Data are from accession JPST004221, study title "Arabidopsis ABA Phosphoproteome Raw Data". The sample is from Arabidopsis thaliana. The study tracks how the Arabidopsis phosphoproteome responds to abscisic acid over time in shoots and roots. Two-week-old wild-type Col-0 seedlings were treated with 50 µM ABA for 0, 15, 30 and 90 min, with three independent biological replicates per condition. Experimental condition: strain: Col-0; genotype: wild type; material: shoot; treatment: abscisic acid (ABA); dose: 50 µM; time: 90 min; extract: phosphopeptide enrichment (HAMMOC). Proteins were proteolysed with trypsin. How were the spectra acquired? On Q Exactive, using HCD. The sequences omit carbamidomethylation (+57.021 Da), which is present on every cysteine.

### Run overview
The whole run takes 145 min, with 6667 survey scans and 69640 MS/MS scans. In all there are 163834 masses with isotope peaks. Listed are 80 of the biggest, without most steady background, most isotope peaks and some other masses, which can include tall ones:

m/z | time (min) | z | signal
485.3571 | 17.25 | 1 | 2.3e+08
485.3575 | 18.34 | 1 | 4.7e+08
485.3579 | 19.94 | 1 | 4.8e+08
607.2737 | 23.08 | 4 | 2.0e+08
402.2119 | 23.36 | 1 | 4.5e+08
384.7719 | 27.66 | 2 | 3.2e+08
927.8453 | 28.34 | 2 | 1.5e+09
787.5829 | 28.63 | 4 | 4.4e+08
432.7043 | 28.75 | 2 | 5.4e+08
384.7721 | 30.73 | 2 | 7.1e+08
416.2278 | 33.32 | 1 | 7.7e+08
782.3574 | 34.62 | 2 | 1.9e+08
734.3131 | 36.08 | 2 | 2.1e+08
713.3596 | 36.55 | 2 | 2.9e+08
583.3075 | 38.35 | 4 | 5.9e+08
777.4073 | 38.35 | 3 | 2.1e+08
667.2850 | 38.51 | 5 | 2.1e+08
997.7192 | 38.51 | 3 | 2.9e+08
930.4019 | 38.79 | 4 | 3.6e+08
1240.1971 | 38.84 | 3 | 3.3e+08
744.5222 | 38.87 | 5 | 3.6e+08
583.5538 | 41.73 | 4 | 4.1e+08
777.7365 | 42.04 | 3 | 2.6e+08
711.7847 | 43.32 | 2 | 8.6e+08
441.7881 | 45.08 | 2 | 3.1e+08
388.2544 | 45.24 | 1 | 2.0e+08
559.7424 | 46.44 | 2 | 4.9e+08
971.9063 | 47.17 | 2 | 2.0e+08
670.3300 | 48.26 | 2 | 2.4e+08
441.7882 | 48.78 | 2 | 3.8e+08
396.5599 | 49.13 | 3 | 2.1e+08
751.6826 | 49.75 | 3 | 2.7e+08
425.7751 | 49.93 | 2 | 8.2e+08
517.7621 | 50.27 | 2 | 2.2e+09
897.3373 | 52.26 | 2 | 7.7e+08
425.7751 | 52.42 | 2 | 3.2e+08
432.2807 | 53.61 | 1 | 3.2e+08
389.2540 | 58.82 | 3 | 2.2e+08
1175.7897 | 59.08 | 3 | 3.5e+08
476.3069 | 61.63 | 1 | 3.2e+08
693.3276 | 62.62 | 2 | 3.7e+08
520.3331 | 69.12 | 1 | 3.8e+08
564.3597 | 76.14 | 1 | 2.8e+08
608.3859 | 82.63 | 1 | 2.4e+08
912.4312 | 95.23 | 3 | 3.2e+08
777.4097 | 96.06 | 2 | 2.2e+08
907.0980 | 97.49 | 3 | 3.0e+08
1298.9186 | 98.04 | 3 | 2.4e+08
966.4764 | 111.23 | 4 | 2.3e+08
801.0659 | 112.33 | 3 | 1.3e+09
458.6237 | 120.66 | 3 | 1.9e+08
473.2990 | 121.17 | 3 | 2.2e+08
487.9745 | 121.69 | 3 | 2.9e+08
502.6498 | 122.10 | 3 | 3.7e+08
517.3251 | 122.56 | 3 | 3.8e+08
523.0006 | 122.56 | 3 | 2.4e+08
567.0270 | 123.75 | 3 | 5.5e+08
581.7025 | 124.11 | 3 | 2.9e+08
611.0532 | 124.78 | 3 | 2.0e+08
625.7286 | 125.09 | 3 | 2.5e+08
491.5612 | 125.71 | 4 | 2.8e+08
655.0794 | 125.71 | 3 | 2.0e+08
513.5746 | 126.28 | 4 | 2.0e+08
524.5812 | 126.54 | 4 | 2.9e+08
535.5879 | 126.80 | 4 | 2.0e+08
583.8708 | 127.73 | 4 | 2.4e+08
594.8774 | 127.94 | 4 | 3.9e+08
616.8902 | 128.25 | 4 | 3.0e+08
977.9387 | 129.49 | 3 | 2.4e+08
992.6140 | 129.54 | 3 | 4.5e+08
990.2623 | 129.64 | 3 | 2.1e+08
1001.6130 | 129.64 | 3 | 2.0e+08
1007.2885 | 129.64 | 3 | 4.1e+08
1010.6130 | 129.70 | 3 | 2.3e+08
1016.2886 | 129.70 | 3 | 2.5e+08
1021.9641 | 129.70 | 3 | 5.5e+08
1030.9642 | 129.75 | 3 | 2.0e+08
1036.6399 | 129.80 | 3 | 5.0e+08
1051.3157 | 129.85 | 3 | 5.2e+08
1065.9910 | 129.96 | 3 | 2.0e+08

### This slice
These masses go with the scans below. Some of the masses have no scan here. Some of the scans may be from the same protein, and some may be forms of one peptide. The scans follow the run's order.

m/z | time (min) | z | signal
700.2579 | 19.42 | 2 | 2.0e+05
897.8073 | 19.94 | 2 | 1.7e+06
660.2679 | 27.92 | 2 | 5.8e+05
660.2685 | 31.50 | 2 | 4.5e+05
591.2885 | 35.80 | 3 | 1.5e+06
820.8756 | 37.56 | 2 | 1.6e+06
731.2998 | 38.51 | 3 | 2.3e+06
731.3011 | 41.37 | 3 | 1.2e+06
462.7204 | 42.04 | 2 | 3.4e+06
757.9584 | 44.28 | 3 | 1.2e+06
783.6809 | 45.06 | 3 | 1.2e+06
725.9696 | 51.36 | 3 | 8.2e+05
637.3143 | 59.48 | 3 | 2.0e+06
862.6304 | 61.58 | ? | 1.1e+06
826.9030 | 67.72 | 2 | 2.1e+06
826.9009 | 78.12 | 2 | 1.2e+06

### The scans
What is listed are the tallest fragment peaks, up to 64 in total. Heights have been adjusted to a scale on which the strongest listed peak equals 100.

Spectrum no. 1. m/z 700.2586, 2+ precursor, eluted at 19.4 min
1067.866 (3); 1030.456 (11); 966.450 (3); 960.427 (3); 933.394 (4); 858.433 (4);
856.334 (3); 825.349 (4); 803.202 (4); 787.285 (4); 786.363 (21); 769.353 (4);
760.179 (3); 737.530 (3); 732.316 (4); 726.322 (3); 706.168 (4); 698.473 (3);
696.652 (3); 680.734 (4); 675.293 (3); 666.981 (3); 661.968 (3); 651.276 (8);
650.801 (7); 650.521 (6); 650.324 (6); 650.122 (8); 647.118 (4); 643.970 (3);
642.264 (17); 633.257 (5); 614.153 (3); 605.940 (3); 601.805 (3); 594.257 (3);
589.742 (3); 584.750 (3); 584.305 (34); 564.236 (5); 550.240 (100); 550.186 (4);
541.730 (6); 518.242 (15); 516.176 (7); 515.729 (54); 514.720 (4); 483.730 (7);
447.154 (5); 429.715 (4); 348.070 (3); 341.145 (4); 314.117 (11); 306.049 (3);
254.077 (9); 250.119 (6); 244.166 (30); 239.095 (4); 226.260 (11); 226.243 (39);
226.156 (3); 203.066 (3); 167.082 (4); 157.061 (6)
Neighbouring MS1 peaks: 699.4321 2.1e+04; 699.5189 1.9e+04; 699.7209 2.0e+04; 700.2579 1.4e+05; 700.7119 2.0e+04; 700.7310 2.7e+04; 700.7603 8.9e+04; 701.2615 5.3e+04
Best candidate: DSS[Phospho]PM[Oxidation]SDPNEPK, probability 0.99
Source protein: AT-hook motif nuclear-localized protein 12 (AHL12, Q8LPN5)
Peak labels:
244.17	y2
584.31	y5
786.36	y7
933.39	y8
1030.46	y9
515.73	y9++
203.07	b2
614.15	b5
226.16	y2-H2O
966.45	y9-CH4SO
483.73	y9-CH4SO++
550.24	y10-H3PO4++
516.18	b5-H3PO4
651.28	precursor-H3PO4++
341.15	internal PNE
447.15	internal PM[Oxidation]SD

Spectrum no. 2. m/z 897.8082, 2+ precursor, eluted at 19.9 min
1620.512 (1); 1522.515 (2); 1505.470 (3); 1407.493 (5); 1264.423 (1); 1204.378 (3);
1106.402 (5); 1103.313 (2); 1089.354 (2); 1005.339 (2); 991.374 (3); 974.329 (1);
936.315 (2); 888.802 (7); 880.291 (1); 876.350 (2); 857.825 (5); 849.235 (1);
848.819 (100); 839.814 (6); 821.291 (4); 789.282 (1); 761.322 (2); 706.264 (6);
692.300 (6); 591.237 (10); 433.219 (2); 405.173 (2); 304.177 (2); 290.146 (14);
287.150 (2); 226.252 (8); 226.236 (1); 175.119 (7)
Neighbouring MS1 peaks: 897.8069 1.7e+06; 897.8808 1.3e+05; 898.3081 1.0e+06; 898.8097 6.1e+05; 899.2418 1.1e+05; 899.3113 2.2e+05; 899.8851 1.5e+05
Best candidate: FRESGDS[Phospho]DDDGEDDR, probability 0.99
Source protein: Nuclear cap-binding protein subunit 2 (CBP20, Q9XFD1)
Peak labels:
175.12	y1
290.15	y2
405.17	y3
591.24	y5
706.26	y6
821.29	y7
936.32	y8
1103.31	y9
304.18	b2
433.22	b3
692.30	b6
974.33	b8
1089.35	b9
1204.38	b10
1505.47	b13
1005.34	y9-H3PO4
1264.42	y12-H3PO4
287.15	b2-NH3
761.32	b7-H3PO4
876.35	b8-H3PO4
991.37	b9-H3PO4
1106.40	b10-H3PO4
1407.49	b13-H3PO4
1522.52	b14-H3PO4
848.82	precursor-H3PO4++
888.80	precursor-H2O++

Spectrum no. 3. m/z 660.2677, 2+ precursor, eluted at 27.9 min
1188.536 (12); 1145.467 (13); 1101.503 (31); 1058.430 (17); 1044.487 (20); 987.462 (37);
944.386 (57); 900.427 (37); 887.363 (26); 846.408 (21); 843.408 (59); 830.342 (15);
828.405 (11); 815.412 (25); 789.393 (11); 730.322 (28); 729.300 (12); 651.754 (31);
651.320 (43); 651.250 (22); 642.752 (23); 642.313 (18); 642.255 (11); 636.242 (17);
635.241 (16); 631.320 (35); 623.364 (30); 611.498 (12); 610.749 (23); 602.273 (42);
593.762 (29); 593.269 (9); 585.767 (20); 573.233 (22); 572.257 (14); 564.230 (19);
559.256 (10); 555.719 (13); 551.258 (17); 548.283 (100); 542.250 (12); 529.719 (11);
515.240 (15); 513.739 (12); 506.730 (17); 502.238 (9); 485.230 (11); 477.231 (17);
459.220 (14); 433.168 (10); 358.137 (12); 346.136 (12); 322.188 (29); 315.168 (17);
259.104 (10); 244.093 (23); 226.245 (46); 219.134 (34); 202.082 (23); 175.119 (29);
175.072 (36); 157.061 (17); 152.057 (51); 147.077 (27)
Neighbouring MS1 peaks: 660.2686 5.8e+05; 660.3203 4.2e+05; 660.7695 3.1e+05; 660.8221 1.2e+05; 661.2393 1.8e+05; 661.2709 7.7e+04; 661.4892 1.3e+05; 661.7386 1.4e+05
Best candidate: SSSNGGTT[Phospho]PEFR, probability 0.99
Source protein: Uncharacterized protein T24C20_80 (T24C20_80, Q9STR8)
Peak labels:
175.12	y1
322.19	y2
548.28	y4
729.30	y5
830.34	y6
887.36	y7
944.39	y8
1058.43	y9
529.72	y9++
1145.47	y10
573.23	y10++
175.07	b2
433.17	b5
631.32	y5-H3PO4
789.39	y7-H3PO4
846.41	y8-H3PO4
564.23	y10-H2O++
157.06	b2-H2O
244.09	b3-H2O
358.14	b4-H2O
147.08	a2
651.75	precursor-NH3++
259.10	internal SNG
346.14	internal SSNG

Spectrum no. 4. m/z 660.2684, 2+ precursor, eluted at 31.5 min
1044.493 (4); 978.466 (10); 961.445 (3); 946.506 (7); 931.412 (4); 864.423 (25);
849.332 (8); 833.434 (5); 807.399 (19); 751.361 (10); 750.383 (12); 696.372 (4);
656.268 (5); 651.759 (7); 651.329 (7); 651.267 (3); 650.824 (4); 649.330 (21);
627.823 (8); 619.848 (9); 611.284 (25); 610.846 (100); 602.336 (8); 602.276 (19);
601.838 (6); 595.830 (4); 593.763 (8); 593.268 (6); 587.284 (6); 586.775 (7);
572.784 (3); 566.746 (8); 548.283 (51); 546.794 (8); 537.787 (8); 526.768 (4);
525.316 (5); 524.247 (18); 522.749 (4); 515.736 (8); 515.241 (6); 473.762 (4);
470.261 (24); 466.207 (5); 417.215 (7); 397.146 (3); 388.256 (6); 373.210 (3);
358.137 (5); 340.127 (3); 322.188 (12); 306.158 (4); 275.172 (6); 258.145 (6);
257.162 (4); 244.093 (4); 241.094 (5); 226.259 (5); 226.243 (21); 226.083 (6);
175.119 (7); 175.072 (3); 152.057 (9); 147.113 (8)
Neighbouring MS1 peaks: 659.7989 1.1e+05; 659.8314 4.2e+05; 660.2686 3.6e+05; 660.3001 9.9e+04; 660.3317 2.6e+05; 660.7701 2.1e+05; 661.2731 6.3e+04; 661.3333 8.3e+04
The same precursor as scan 3, but 4 min later. A modification may sit on another residue here, which would move the fragments between the two sites. Recurring here: that scan's b2, y1, y2 and y4.
Best candidate: SSS[Phospho]NGGTTPEFR, probability 0.95
Source protein: Uncharacterized protein T24C20_80 (T24C20_80, Q9STR8)
Peak labels:
175.12	y1
322.19	y2
548.28	y4
649.33	y5
750.38	y6
807.40	y7
864.42	y8
978.47	y9
175.07	b2
961.45	y9-NH3
524.25	y10-H3PO4++
244.09	b3-H3PO4
358.14	b4-H3PO4
611.28	precursor-H3PO4++
651.27	precursor-H2O++
651.76	precursor-NH3++

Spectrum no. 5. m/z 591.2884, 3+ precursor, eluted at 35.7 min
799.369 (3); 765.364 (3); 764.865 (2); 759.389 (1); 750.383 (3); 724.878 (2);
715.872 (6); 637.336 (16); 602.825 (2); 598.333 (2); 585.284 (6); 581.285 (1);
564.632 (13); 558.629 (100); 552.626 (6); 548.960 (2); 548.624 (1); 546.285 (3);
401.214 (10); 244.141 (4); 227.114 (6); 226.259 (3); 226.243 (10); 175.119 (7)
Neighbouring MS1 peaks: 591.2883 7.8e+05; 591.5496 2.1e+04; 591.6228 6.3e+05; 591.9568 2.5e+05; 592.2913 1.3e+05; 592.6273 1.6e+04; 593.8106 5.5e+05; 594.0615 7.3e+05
Best candidate: SRPAVSYSSRLS[Phospho]PER, probability 0.90
Source protein: At2g44720/F16B22.21 (At2g44710, Q8RWQ1)
Peak labels:
175.12	y1
401.21	y3
764.87	y13++
244.14	b2
598.33	b6
546.29	b10++
602.83	b11++
799.37	b14++
715.87	y13-H3PO4++
227.11	b2-NH3
637.34	b12-H3PO4++
750.38	b14-H3PO4++
558.63	precursor-H3PO4+++
585.28	precursor-H2O+++
765.36	y13++ isotope

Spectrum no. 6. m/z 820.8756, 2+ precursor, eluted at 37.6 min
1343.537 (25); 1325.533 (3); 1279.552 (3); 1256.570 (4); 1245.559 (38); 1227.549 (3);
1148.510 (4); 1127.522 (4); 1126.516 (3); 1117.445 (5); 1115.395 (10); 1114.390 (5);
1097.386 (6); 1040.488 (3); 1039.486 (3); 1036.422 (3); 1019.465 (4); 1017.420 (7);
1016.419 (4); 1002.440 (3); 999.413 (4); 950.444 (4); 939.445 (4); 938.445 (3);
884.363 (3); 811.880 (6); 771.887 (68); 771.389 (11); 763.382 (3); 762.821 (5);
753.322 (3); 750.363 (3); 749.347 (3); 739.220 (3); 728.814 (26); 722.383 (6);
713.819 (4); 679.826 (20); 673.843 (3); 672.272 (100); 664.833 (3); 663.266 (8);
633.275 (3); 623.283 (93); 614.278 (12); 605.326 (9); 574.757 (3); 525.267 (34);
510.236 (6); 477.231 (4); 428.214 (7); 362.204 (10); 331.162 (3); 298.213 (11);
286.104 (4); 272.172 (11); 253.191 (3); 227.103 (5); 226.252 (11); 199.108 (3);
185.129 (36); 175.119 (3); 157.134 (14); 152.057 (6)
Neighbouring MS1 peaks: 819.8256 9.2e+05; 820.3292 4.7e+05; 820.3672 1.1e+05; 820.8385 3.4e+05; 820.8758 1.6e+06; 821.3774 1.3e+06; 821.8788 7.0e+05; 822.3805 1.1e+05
Best candidate: ALLPES[Phospho]ETDKDSQK, probability 0.98
Source protein: Polyribonucleotide nucleotidyltransferase 1, chloroplastic (PNP1, Q8GZQ3)
Peak labels:
362.20	y3
477.23	y4
605.33	y5
950.44	y8
1117.45	y9
1343.54	y11
672.27	y11++
728.81	y12++
185.13	b2
298.21	b3
1036.42	b9
1279.55	b11
1019.47	y9-H3PO4
510.24	y9-H3PO4++
1148.51	y10-H3PO4
574.76	y10-H3PO4++
1245.56	y11-H3PO4
1325.53	y11-H2O
623.28	y11-H3PO4++
663.27	y11-H2O++
679.83	y12-H3PO4++
938.45	b9-H3PO4
157.13	a2
771.89	precursor-H3PO4++
199.11	internal PE-CO
227.10	internal PE
331.16	internal KDS
739.22	internal PES[Phospho]ETD
939.45	b9-H3PO4 isotope

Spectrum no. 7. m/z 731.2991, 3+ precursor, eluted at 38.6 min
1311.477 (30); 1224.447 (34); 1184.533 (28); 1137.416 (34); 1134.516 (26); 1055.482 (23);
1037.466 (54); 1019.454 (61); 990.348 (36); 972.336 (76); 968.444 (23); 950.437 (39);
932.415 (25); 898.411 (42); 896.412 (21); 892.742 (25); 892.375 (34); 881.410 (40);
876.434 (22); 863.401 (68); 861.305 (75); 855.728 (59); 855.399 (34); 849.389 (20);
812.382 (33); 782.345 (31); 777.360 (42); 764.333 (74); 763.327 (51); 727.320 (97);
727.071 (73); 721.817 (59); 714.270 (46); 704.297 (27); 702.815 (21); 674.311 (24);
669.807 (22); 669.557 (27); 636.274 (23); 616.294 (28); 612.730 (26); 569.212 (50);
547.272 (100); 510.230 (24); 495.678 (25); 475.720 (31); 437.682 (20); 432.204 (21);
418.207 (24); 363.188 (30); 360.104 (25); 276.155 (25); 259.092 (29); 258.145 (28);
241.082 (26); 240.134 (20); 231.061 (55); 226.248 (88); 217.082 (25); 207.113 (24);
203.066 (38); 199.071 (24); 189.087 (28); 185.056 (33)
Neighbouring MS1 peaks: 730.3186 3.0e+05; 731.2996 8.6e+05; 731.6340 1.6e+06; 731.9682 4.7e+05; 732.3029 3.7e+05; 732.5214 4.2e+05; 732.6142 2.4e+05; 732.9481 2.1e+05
Best candidate: ESNSVHQVSSFEM[Oxidation]S[Phospho]PSSEK, probability 0.95
Source protein: Calmodulin-binding receptor-like cytoplasmic kinase 3 (CRCK3, Q9ASQ5)
Peak labels:
276.16	y2
363.19	y3
547.27	y5
714.27	y6
861.31	y7
990.35	y8
495.68	y8++
1137.42	y9
569.21	y9++
1224.45	y10
612.73	y10++
1311.48	y11
217.08	b2
782.35	b7
881.41	b8
968.44	b9
1055.48	b10
258.15	y2-H2O
432.20	y4-H2O
616.29	y6-H3PO4
763.33	y7-H3PO4
892.38	y8-H3PO4
972.34	y8-H2O
199.07	b2-H2O
636.27	b6-H2O
764.33	b7-H2O
863.40	b8-H2O
950.44	b9-H2O
475.72	b9-H2O++
1037.47	b10-H2O
1184.53	b11-H2O
189.09	a2

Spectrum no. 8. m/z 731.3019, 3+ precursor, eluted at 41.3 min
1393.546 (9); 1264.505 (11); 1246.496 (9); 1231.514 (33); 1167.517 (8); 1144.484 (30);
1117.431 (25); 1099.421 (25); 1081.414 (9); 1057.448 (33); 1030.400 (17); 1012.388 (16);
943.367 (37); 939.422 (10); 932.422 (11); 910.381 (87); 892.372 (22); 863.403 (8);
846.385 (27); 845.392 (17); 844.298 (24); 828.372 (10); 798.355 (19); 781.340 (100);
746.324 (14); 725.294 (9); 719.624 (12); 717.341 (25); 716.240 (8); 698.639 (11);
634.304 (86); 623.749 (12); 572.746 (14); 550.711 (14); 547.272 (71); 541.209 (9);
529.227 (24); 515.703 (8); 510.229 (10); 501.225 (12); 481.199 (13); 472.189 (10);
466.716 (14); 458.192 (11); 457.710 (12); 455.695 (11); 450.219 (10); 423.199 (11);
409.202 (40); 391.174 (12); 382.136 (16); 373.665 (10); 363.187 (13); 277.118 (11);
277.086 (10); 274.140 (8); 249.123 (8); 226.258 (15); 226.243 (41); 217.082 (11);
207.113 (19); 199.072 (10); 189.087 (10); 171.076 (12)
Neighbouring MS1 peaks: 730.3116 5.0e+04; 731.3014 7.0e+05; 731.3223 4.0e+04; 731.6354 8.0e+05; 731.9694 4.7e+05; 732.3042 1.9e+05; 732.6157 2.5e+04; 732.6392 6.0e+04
Same precursor as scan 7, but 3 min later. A modification may sit on another residue here, which would move the fragments between the two sites. The peaks in common include that scan's b2, y3 and y5.
Best candidate: ESNS[Phospho]VHQVSSFEM[Oxidation]SPSSEK, probability 0.95
Source protein: Calmodulin-binding receptor-like cytoplasmic kinase 3 (CRCK3, Q9ASQ5)
Peak labels:
363.19	y3
450.22	y4
547.27	y5
274.14	y5++
634.30	y6
781.34	y7
391.17	y7++
910.38	y8
455.70	y8++
1057.45	y9
529.23	y9++
1144.48	y10
572.75	y10++
1231.51	y11
798.36	y14++
217.08	b2
717.34	y7-CH4SO
846.39	y8-CH4SO
892.37	y8-H2O
1167.52	y11-CH4SO
939.42	y17-H3PO4++
199.07	b2-H2O
716.24	b6-H2O
844.30	b7-H2O
863.40	b8-H3PO4
943.37	b8-H2O
472.19	b8-H2O++
1030.40	b9-H2O
515.70	b9-H2O++
1117.43	b10-H2O
1264.51	b11-H2O
1393.55	b12-H2O
189.09	a2
698.64	precursor-H3PO4+++
725.29	precursor-H2O+++
249.12	internal FE-CO
277.09	internal EM[Oxidation]
277.12	internal FE

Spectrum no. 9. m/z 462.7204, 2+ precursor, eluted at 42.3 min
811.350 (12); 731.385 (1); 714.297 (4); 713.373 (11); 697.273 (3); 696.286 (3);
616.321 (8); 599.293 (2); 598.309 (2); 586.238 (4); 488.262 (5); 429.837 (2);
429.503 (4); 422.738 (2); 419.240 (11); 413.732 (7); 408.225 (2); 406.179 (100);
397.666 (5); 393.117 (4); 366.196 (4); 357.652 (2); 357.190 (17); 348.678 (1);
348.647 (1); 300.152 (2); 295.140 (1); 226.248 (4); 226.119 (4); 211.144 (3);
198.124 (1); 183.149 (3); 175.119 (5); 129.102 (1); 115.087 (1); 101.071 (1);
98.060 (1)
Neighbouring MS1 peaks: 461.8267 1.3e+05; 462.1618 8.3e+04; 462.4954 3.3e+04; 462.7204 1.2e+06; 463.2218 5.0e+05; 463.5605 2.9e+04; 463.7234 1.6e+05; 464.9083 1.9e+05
Best candidate: IPQS[Phospho]PFR, probability 0.99
Source protein: Calmodulin-binding receptor-like cytoplasmic kinase 3 (CRCK3, Q9ASQ5)
Peak labels:
175.12	y1
419.24	y3
586.24	y4
714.30	y5
357.65	y5++
811.35	y6
406.18	y6++
211.14	b2
488.26	y4-H3PO4
616.32	y5-H3PO4
696.29	y5-H2O
697.27	y5-NH3
348.65	y5-H2O++
713.37	y6-H3PO4
357.19	y6-H3PO4++
397.67	y6-NH3++
408.23	b4-H3PO4
183.15	a2
413.73	precursor-H3PO4++
198.12	internal PQ-CO
226.12	internal PQ
393.12	internal PQS[Phospho]
101.07	imm Q

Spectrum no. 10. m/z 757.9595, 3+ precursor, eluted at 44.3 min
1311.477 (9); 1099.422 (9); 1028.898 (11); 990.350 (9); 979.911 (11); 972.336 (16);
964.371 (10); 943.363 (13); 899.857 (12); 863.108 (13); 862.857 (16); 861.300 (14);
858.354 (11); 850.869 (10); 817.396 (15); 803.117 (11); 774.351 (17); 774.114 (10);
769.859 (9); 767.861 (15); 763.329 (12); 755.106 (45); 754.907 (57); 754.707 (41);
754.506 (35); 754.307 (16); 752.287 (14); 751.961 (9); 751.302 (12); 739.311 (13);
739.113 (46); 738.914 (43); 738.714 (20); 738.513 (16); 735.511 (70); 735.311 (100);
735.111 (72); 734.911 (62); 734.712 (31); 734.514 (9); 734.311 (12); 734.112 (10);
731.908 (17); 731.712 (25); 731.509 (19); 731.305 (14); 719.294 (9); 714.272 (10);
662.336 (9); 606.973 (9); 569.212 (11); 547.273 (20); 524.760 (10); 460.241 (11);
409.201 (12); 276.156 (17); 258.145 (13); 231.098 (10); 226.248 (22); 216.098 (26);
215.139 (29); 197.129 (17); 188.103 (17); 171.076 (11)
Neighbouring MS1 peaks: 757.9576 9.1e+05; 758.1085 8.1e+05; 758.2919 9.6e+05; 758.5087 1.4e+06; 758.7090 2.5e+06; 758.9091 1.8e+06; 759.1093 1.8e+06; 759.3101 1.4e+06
Best candidate: ESNS[Phospho]VHQVSSFEM[Oxidation]S[Phospho]PSSEK, probability 0.45; else ES[Phospho]NSVHQVSSFEM[Oxidation]S[Phospho]PSSEK, probability 0.40
Source protein: Calmodulin-binding receptor-like cytoplasmic kinase 3 (CRCK3, Q9ASQ5)
Peak labels under the best match:
276.16	y2
547.27	y5
714.27	y6
861.30	y7
990.35	y8
569.21	y9++
1311.48	y11
258.15	y2-H2O
763.33	y7-H3PO4
972.34	y8-H2O
943.36	b8-H2O
752.29	precursor-NH3+++

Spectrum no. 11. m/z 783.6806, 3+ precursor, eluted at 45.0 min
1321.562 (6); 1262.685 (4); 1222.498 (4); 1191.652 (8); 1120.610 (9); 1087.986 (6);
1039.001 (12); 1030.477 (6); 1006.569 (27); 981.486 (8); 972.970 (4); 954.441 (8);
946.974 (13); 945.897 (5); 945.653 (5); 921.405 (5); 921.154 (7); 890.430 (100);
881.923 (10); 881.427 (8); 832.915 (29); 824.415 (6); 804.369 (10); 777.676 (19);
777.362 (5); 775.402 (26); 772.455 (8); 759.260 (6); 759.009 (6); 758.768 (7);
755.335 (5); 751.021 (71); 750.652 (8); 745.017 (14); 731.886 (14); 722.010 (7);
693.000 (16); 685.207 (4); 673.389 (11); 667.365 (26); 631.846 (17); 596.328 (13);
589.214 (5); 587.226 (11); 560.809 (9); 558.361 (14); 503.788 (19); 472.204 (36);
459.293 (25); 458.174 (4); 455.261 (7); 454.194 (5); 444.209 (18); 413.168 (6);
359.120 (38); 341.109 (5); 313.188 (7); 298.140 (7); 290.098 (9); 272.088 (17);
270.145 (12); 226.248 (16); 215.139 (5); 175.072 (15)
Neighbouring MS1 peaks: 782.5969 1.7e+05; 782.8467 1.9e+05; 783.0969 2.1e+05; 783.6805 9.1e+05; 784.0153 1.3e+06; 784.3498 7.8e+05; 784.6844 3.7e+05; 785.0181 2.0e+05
Best candidate: SSDS[Phospho]IDDSEAAANPHVDVPSKK, probability 0.99
Source protein: At2g44720/F16B22.21 (At2g44710, Q8RWQ1)
Peak labels:
459.29	y4
558.36	y5
673.39	y6
772.46	y7
455.26	y8++
1006.57	y9
503.79	y9++
1120.61	y10
560.81	y10++
1191.65	y11
596.33	y11++
1262.69	y12
631.85	y12++
667.37	y13++
731.89	y14++
775.40	y15++
832.92	y16++
890.43	y17++
946.97	y18++
1030.48	y19++
1087.99	y20++
175.07	b2
290.10	b3
685.21	b6
881.43	y17-H2O++
881.92	y17-NH3++
981.49	y19-H3PO4++
1039.00	y20-H3PO4++
272.09	b3-H2O
359.12	b4-H3PO4
472.20	b5-H3PO4
587.23	b6-H3PO4
751.02	precursor-H3PO4+++
777.68	precursor-H2O+++
313.19	internal PSK

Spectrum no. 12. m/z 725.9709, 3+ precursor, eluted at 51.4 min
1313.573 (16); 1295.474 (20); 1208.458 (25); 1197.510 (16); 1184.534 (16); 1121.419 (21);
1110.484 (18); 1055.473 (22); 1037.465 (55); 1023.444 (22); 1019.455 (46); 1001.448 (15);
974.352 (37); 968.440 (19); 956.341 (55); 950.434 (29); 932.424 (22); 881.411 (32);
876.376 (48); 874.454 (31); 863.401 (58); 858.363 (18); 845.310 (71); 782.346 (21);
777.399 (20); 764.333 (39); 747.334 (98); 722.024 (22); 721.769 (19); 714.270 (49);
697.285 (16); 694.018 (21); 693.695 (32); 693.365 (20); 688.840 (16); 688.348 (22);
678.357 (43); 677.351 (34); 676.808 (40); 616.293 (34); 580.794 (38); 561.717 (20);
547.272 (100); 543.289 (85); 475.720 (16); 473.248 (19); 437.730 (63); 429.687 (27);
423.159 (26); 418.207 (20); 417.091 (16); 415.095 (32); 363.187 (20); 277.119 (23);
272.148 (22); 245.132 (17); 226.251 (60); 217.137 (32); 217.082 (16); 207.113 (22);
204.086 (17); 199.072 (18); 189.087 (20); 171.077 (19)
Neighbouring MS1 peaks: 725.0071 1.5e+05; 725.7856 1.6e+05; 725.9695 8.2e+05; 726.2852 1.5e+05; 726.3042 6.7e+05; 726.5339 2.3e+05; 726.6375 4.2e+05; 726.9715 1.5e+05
Against scan 7, the neutral mass is about 15.98 Da lighter. Shared peaks include scan 7's b2, b7, b8, b9, b10, y3, y5 and y6. Moved by the same mass: that scan's y7 to 845.31, y8 to 974.35, y9 to 1121.42, y10 to 1208.46, y11 to 1295.47.
Best candidate: ESNSVHQVSSFEMS[Phospho]PSSEK, probability 0.95
Source protein: Calmodulin-binding receptor-like cytoplasmic kinase 3 (CRCK3, Q9ASQ5)
Peak labels:
363.19	y3
547.27	y5
714.27	y6
845.31	y7
423.16	y7++
974.35	y8
1121.42	y9
1208.46	y10
1295.47	y11
217.08	b2
782.35	b7
881.41	b8
968.44	b9
1055.47	b10
616.29	y6-H3PO4
747.33	y7-H3PO4
876.38	y8-H3PO4
956.34	y8-H2O
1023.44	y9-H3PO4
1110.48	y10-H3PO4
1197.51	y11-H3PO4
199.07	b2-H2O
764.33	b7-H2O
863.40	b8-H2O
950.43	b9-H2O
475.72	b9-H2O++
1037.47	b10-H2O
1184.53	b11-H2O
1313.57	b12-H2O
858.36	b16-H3PO4++
189.09	a2
277.12	internal FE

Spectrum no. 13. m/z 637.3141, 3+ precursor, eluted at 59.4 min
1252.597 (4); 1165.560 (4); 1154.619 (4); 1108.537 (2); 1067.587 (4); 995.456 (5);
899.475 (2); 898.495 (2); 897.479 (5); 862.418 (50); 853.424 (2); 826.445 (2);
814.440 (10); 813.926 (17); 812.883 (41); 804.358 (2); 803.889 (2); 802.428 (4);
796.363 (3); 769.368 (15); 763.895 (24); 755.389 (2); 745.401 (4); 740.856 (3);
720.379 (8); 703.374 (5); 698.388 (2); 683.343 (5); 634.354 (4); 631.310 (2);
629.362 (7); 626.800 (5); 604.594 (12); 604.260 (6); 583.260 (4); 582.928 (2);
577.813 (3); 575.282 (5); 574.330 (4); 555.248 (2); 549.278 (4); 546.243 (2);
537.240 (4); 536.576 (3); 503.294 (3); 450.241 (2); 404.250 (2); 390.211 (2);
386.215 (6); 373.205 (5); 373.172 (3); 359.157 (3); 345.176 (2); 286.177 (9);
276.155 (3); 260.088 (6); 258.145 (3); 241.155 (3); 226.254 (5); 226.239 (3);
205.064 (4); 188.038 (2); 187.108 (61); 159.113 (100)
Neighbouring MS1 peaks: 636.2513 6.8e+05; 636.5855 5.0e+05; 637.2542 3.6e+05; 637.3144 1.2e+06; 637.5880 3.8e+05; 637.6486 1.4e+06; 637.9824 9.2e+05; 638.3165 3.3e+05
Best candidate: SVVSGDLSGLAQS[Phospho]PQKEK, probability 0.99
Source protein: Sporulation-specific protein (At1g22060, F4HZS8)
Peak labels:
276.16	y2
404.25	y3
629.36	y5
796.36	y6
995.46	y8
1108.54	y9
1165.56	y10
1252.60	y11
626.80	y11++
683.34	y12++
740.86	y13++
769.37	y14++
812.88	y15++
862.42	y16++
575.28	y16+++
187.11	b2
286.18	b3
373.21	b4
258.15	y2-H2O
698.39	y6-H3PO4
826.45	y7-H3PO4
1067.59	y10-H3PO4
1154.62	y11-H3PO4
577.81	y11-H3PO4++
634.35	y12-H3PO4++
720.38	y14-H3PO4++
763.90	y15-H3PO4++
159.11	a2
631.31	precursor-H2O+++
260.09	internal SGD
359.16	internal VSGD
373.17	internal SGDL

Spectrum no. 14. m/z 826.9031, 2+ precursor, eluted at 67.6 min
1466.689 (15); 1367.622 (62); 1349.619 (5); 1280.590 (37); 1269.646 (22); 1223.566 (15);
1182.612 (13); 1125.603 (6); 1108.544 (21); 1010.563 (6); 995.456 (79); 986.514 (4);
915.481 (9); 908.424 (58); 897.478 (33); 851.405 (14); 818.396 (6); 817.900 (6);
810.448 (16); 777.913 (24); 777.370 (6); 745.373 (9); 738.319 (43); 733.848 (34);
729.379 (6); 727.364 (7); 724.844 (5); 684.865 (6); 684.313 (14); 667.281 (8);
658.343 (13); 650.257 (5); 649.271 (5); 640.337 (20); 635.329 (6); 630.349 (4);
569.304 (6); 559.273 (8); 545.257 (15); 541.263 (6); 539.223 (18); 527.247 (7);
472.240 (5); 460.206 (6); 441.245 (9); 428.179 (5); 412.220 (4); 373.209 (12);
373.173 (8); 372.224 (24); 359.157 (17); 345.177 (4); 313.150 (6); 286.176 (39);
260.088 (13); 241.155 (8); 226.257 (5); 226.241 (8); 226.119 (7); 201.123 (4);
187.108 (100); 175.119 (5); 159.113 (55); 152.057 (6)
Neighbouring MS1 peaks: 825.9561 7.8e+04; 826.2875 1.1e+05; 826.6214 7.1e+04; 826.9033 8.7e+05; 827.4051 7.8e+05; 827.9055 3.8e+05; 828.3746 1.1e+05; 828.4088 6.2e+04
Against scan 13, the neutral mass is about 257.13 Da lighter. Recurring here: that scan's b2, b3 and b4. Moved by the same mass: scan 13's y5 to 372.22 (y3 here), y6 to 539.22 (y4 here), y8 to 738.32 (y6 here), y9 to 851.41 (y7 here), y10 to 908.42 (y8 here).
Best candidate: SVVSGDLSGLAQS[Phospho]PQK, probability 0.99
Source protein: Sporulation-specific protein (At1g22060, F4HZS8)
Peak labels:
372.22	y3
539.22	y4
667.28	y5
738.32	y6
851.41	y7
908.42	y8
995.46	y9
1108.54	y10
1223.57	y11
1280.59	y12
1367.62	y13
684.31	y13++
1466.69	y14
733.85	y14++
187.11	b2
286.18	b3
373.21	b4
545.26	b6
658.34	b7
745.37	b8
915.48	b10
986.51	b11
441.25	y4-H3PO4
569.30	y5-H3PO4
649.27	y5-H2O
650.26	y5-NH3
810.45	y8-H3PO4
1010.56	y10-H3PO4
1182.61	y12-H3PO4
1269.65	y13-H3PO4
1349.62	y13-H2O
635.33	y13-H3PO4++
684.87	y14-H3PO4++
724.84	y14-H2O++
412.22	b5-H2O
527.25	b6-H2O
640.34	b7-H2O
727.36	b8-H2O
159.11	a2
630.35	a7
777.91	precursor-H3PO4++
817.90	precursor-H2O++
201.12	internal LS
226.12	internal PQ
260.09	internal SGD
359.16	internal VSGD
373.17	internal SGDL
818.40	precursor-H2O++ isotope

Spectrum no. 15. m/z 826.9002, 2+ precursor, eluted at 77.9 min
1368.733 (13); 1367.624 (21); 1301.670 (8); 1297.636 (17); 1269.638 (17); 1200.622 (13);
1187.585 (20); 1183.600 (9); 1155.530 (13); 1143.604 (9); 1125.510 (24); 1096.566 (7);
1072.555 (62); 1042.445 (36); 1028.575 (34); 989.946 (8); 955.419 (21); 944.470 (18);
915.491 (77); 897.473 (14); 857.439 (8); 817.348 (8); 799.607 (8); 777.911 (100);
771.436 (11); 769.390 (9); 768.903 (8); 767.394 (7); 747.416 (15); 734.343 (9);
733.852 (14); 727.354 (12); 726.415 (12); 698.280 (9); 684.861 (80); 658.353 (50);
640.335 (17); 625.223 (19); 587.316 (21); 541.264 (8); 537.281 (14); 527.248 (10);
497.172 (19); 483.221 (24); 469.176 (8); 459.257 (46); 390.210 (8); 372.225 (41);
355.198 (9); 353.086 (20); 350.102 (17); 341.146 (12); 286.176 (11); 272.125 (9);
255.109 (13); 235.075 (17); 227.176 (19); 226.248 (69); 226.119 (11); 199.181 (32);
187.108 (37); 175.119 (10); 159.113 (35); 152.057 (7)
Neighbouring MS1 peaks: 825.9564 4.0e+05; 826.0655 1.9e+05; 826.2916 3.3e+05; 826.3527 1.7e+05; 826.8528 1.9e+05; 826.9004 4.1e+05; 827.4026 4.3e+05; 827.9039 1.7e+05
Same precursor as scan 14, but 10 min later. A modification may sit on another residue here, which would move the fragments between the two sites. Shared peaks include scan 14's b2, b3, y3, y13 and y14++.
Best candidate: SVVS[Phospho]GDLSGLAQSPQK, probability 0.99
Source protein: Sporulation-specific protein (At1g22060, F4HZS8)
Peak labels:
372.23	y3
459.26	y4
587.32	y5
658.35	y6
771.44	y7
915.49	y9
1028.58	y10
1143.60	y11
1200.62	y12
1367.62	y13
733.85	y14++
187.11	b2
286.18	b3
625.22	b6
1269.64	y13-H3PO4
684.86	y14-H3PO4++
355.20	b4-H3PO4
527.25	b6-H3PO4
640.34	b7-H3PO4
897.47	b10-H3PO4
1096.57	b12-H3PO4
1183.60	b13-H3PO4
159.11	a2
777.91	precursor-H3PO4++
226.12	internal PQ

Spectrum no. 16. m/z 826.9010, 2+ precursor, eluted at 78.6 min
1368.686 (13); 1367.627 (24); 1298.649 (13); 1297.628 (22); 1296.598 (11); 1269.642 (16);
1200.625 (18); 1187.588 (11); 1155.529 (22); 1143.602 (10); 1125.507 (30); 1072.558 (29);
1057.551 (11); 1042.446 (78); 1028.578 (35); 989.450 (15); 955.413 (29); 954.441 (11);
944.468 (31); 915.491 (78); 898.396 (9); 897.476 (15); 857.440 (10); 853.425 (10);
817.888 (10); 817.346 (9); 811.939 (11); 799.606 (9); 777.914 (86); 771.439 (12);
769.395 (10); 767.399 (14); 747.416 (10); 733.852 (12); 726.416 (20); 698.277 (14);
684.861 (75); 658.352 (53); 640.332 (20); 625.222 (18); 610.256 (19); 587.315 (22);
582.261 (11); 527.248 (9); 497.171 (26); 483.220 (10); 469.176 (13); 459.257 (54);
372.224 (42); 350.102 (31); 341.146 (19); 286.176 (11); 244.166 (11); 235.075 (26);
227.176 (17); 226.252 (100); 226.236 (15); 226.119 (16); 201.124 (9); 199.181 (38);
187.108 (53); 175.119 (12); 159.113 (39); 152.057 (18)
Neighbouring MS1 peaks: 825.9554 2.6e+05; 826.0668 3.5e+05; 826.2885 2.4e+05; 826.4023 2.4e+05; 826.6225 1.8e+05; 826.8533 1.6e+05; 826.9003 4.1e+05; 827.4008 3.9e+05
Same precursor as scan 15. The peaks in common include that scan's y6, y7, y9, y10, y11, y12, y13 and y14++.
Best candidate: SVVS[Phospho]GDLSGLAQSPQK, probability 0.99
Source protein: Sporulation-specific protein (At1g22060, F4HZS8)
Peak labels:
372.22	y3
459.26	y4
587.32	y5
658.35	y6
771.44	y7
915.49	y9
1028.58	y10
1143.60	y11
1200.63	y12
1367.63	y13
733.85	y14++
187.11	b2
286.18	b3
625.22	b6
1269.64	y13-H3PO4
684.86	y14-H3PO4++
527.25	b6-H3PO4
640.33	b7-H3PO4
897.48	b10-H3PO4
159.11	a2
777.91	precursor-H3PO4++
817.89	precursor-H2O++
201.12	internal LS
226.12	internal PQ

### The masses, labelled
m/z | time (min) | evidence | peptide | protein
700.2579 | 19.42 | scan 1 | DSS[Phospho]PM[Oxidation]SDPNEPK | AHL12
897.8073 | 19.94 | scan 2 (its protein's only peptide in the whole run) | FRESGDS[Phospho]DDDGEDDR | CBP20 (rests on one peptide)
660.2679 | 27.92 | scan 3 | SSSNGGTT[Phospho]PEFR | Uncharacterized protein T24C20_80 (Q9STR8)
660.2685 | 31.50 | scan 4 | SSS[Phospho]NGGTTPEFR | Uncharacterized protein T24C20_80 (Q9STR8)
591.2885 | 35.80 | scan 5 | SRPAVSYSSRLS[Phospho]PER | At2g44720/F16B22.21 (Q8RWQ1)
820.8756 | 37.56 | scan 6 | ALLPES[Phospho]ETDKDSQK | PNP1
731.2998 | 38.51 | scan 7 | ESNSVHQVSSFEM[Oxidation]S[Phospho]PSSEK | CRCK3
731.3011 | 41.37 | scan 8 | ESNS[Phospho]VHQVSSFEM[Oxidation]SPSSEK | CRCK3
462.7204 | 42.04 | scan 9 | IPQS[Phospho]PFR | CRCK3
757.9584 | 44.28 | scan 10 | ESNS[Phospho]VHQVSSFEM[Oxidation]S[Phospho]PSSEK (site uncertain) | CRCK3
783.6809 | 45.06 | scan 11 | SSDS[Phospho]IDDSEAAANPHVDVPSKK | At2g44720/F16B22.21 (Q8RWQ1)
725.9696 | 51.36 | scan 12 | ESNSVHQVSSFEMS[Phospho]PSSEK | CRCK3
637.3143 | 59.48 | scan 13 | SVVSGDLSGLAQS[Phospho]PQKEK | Sporulation-specific protein (F4HZS8)
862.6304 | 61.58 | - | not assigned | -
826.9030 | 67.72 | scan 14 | SVVSGDLSGLAQS[Phospho]PQK | Sporulation-specific protein (F4HZS8)
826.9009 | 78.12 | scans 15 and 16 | SVVS[Phospho]GDLSGLAQSPQK | Sporulation-specific protein (F4HZS8)

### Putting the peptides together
- Scans 5 and 11: 2 peptides of At2g44720/F16B22.21 (At2g44710, Q8RWQ1). These scans cover residues 73-94 and 606-620 of its 809 residues.
- Scans 7, 8, 9, 10 and 12: 2 peptides of Calmodulin-binding receptor-like cytoplasmic kinase 3 (CRCK3, Q9ASQ5). These scans cover residues 159-184 of its 510 residues.
- Scans 13, 14, 15 and 16: 2 peptides of Sporulation-specific protein (At1g22060, F4HZS8). These scans cover residues 249-266 of its 1999 residues.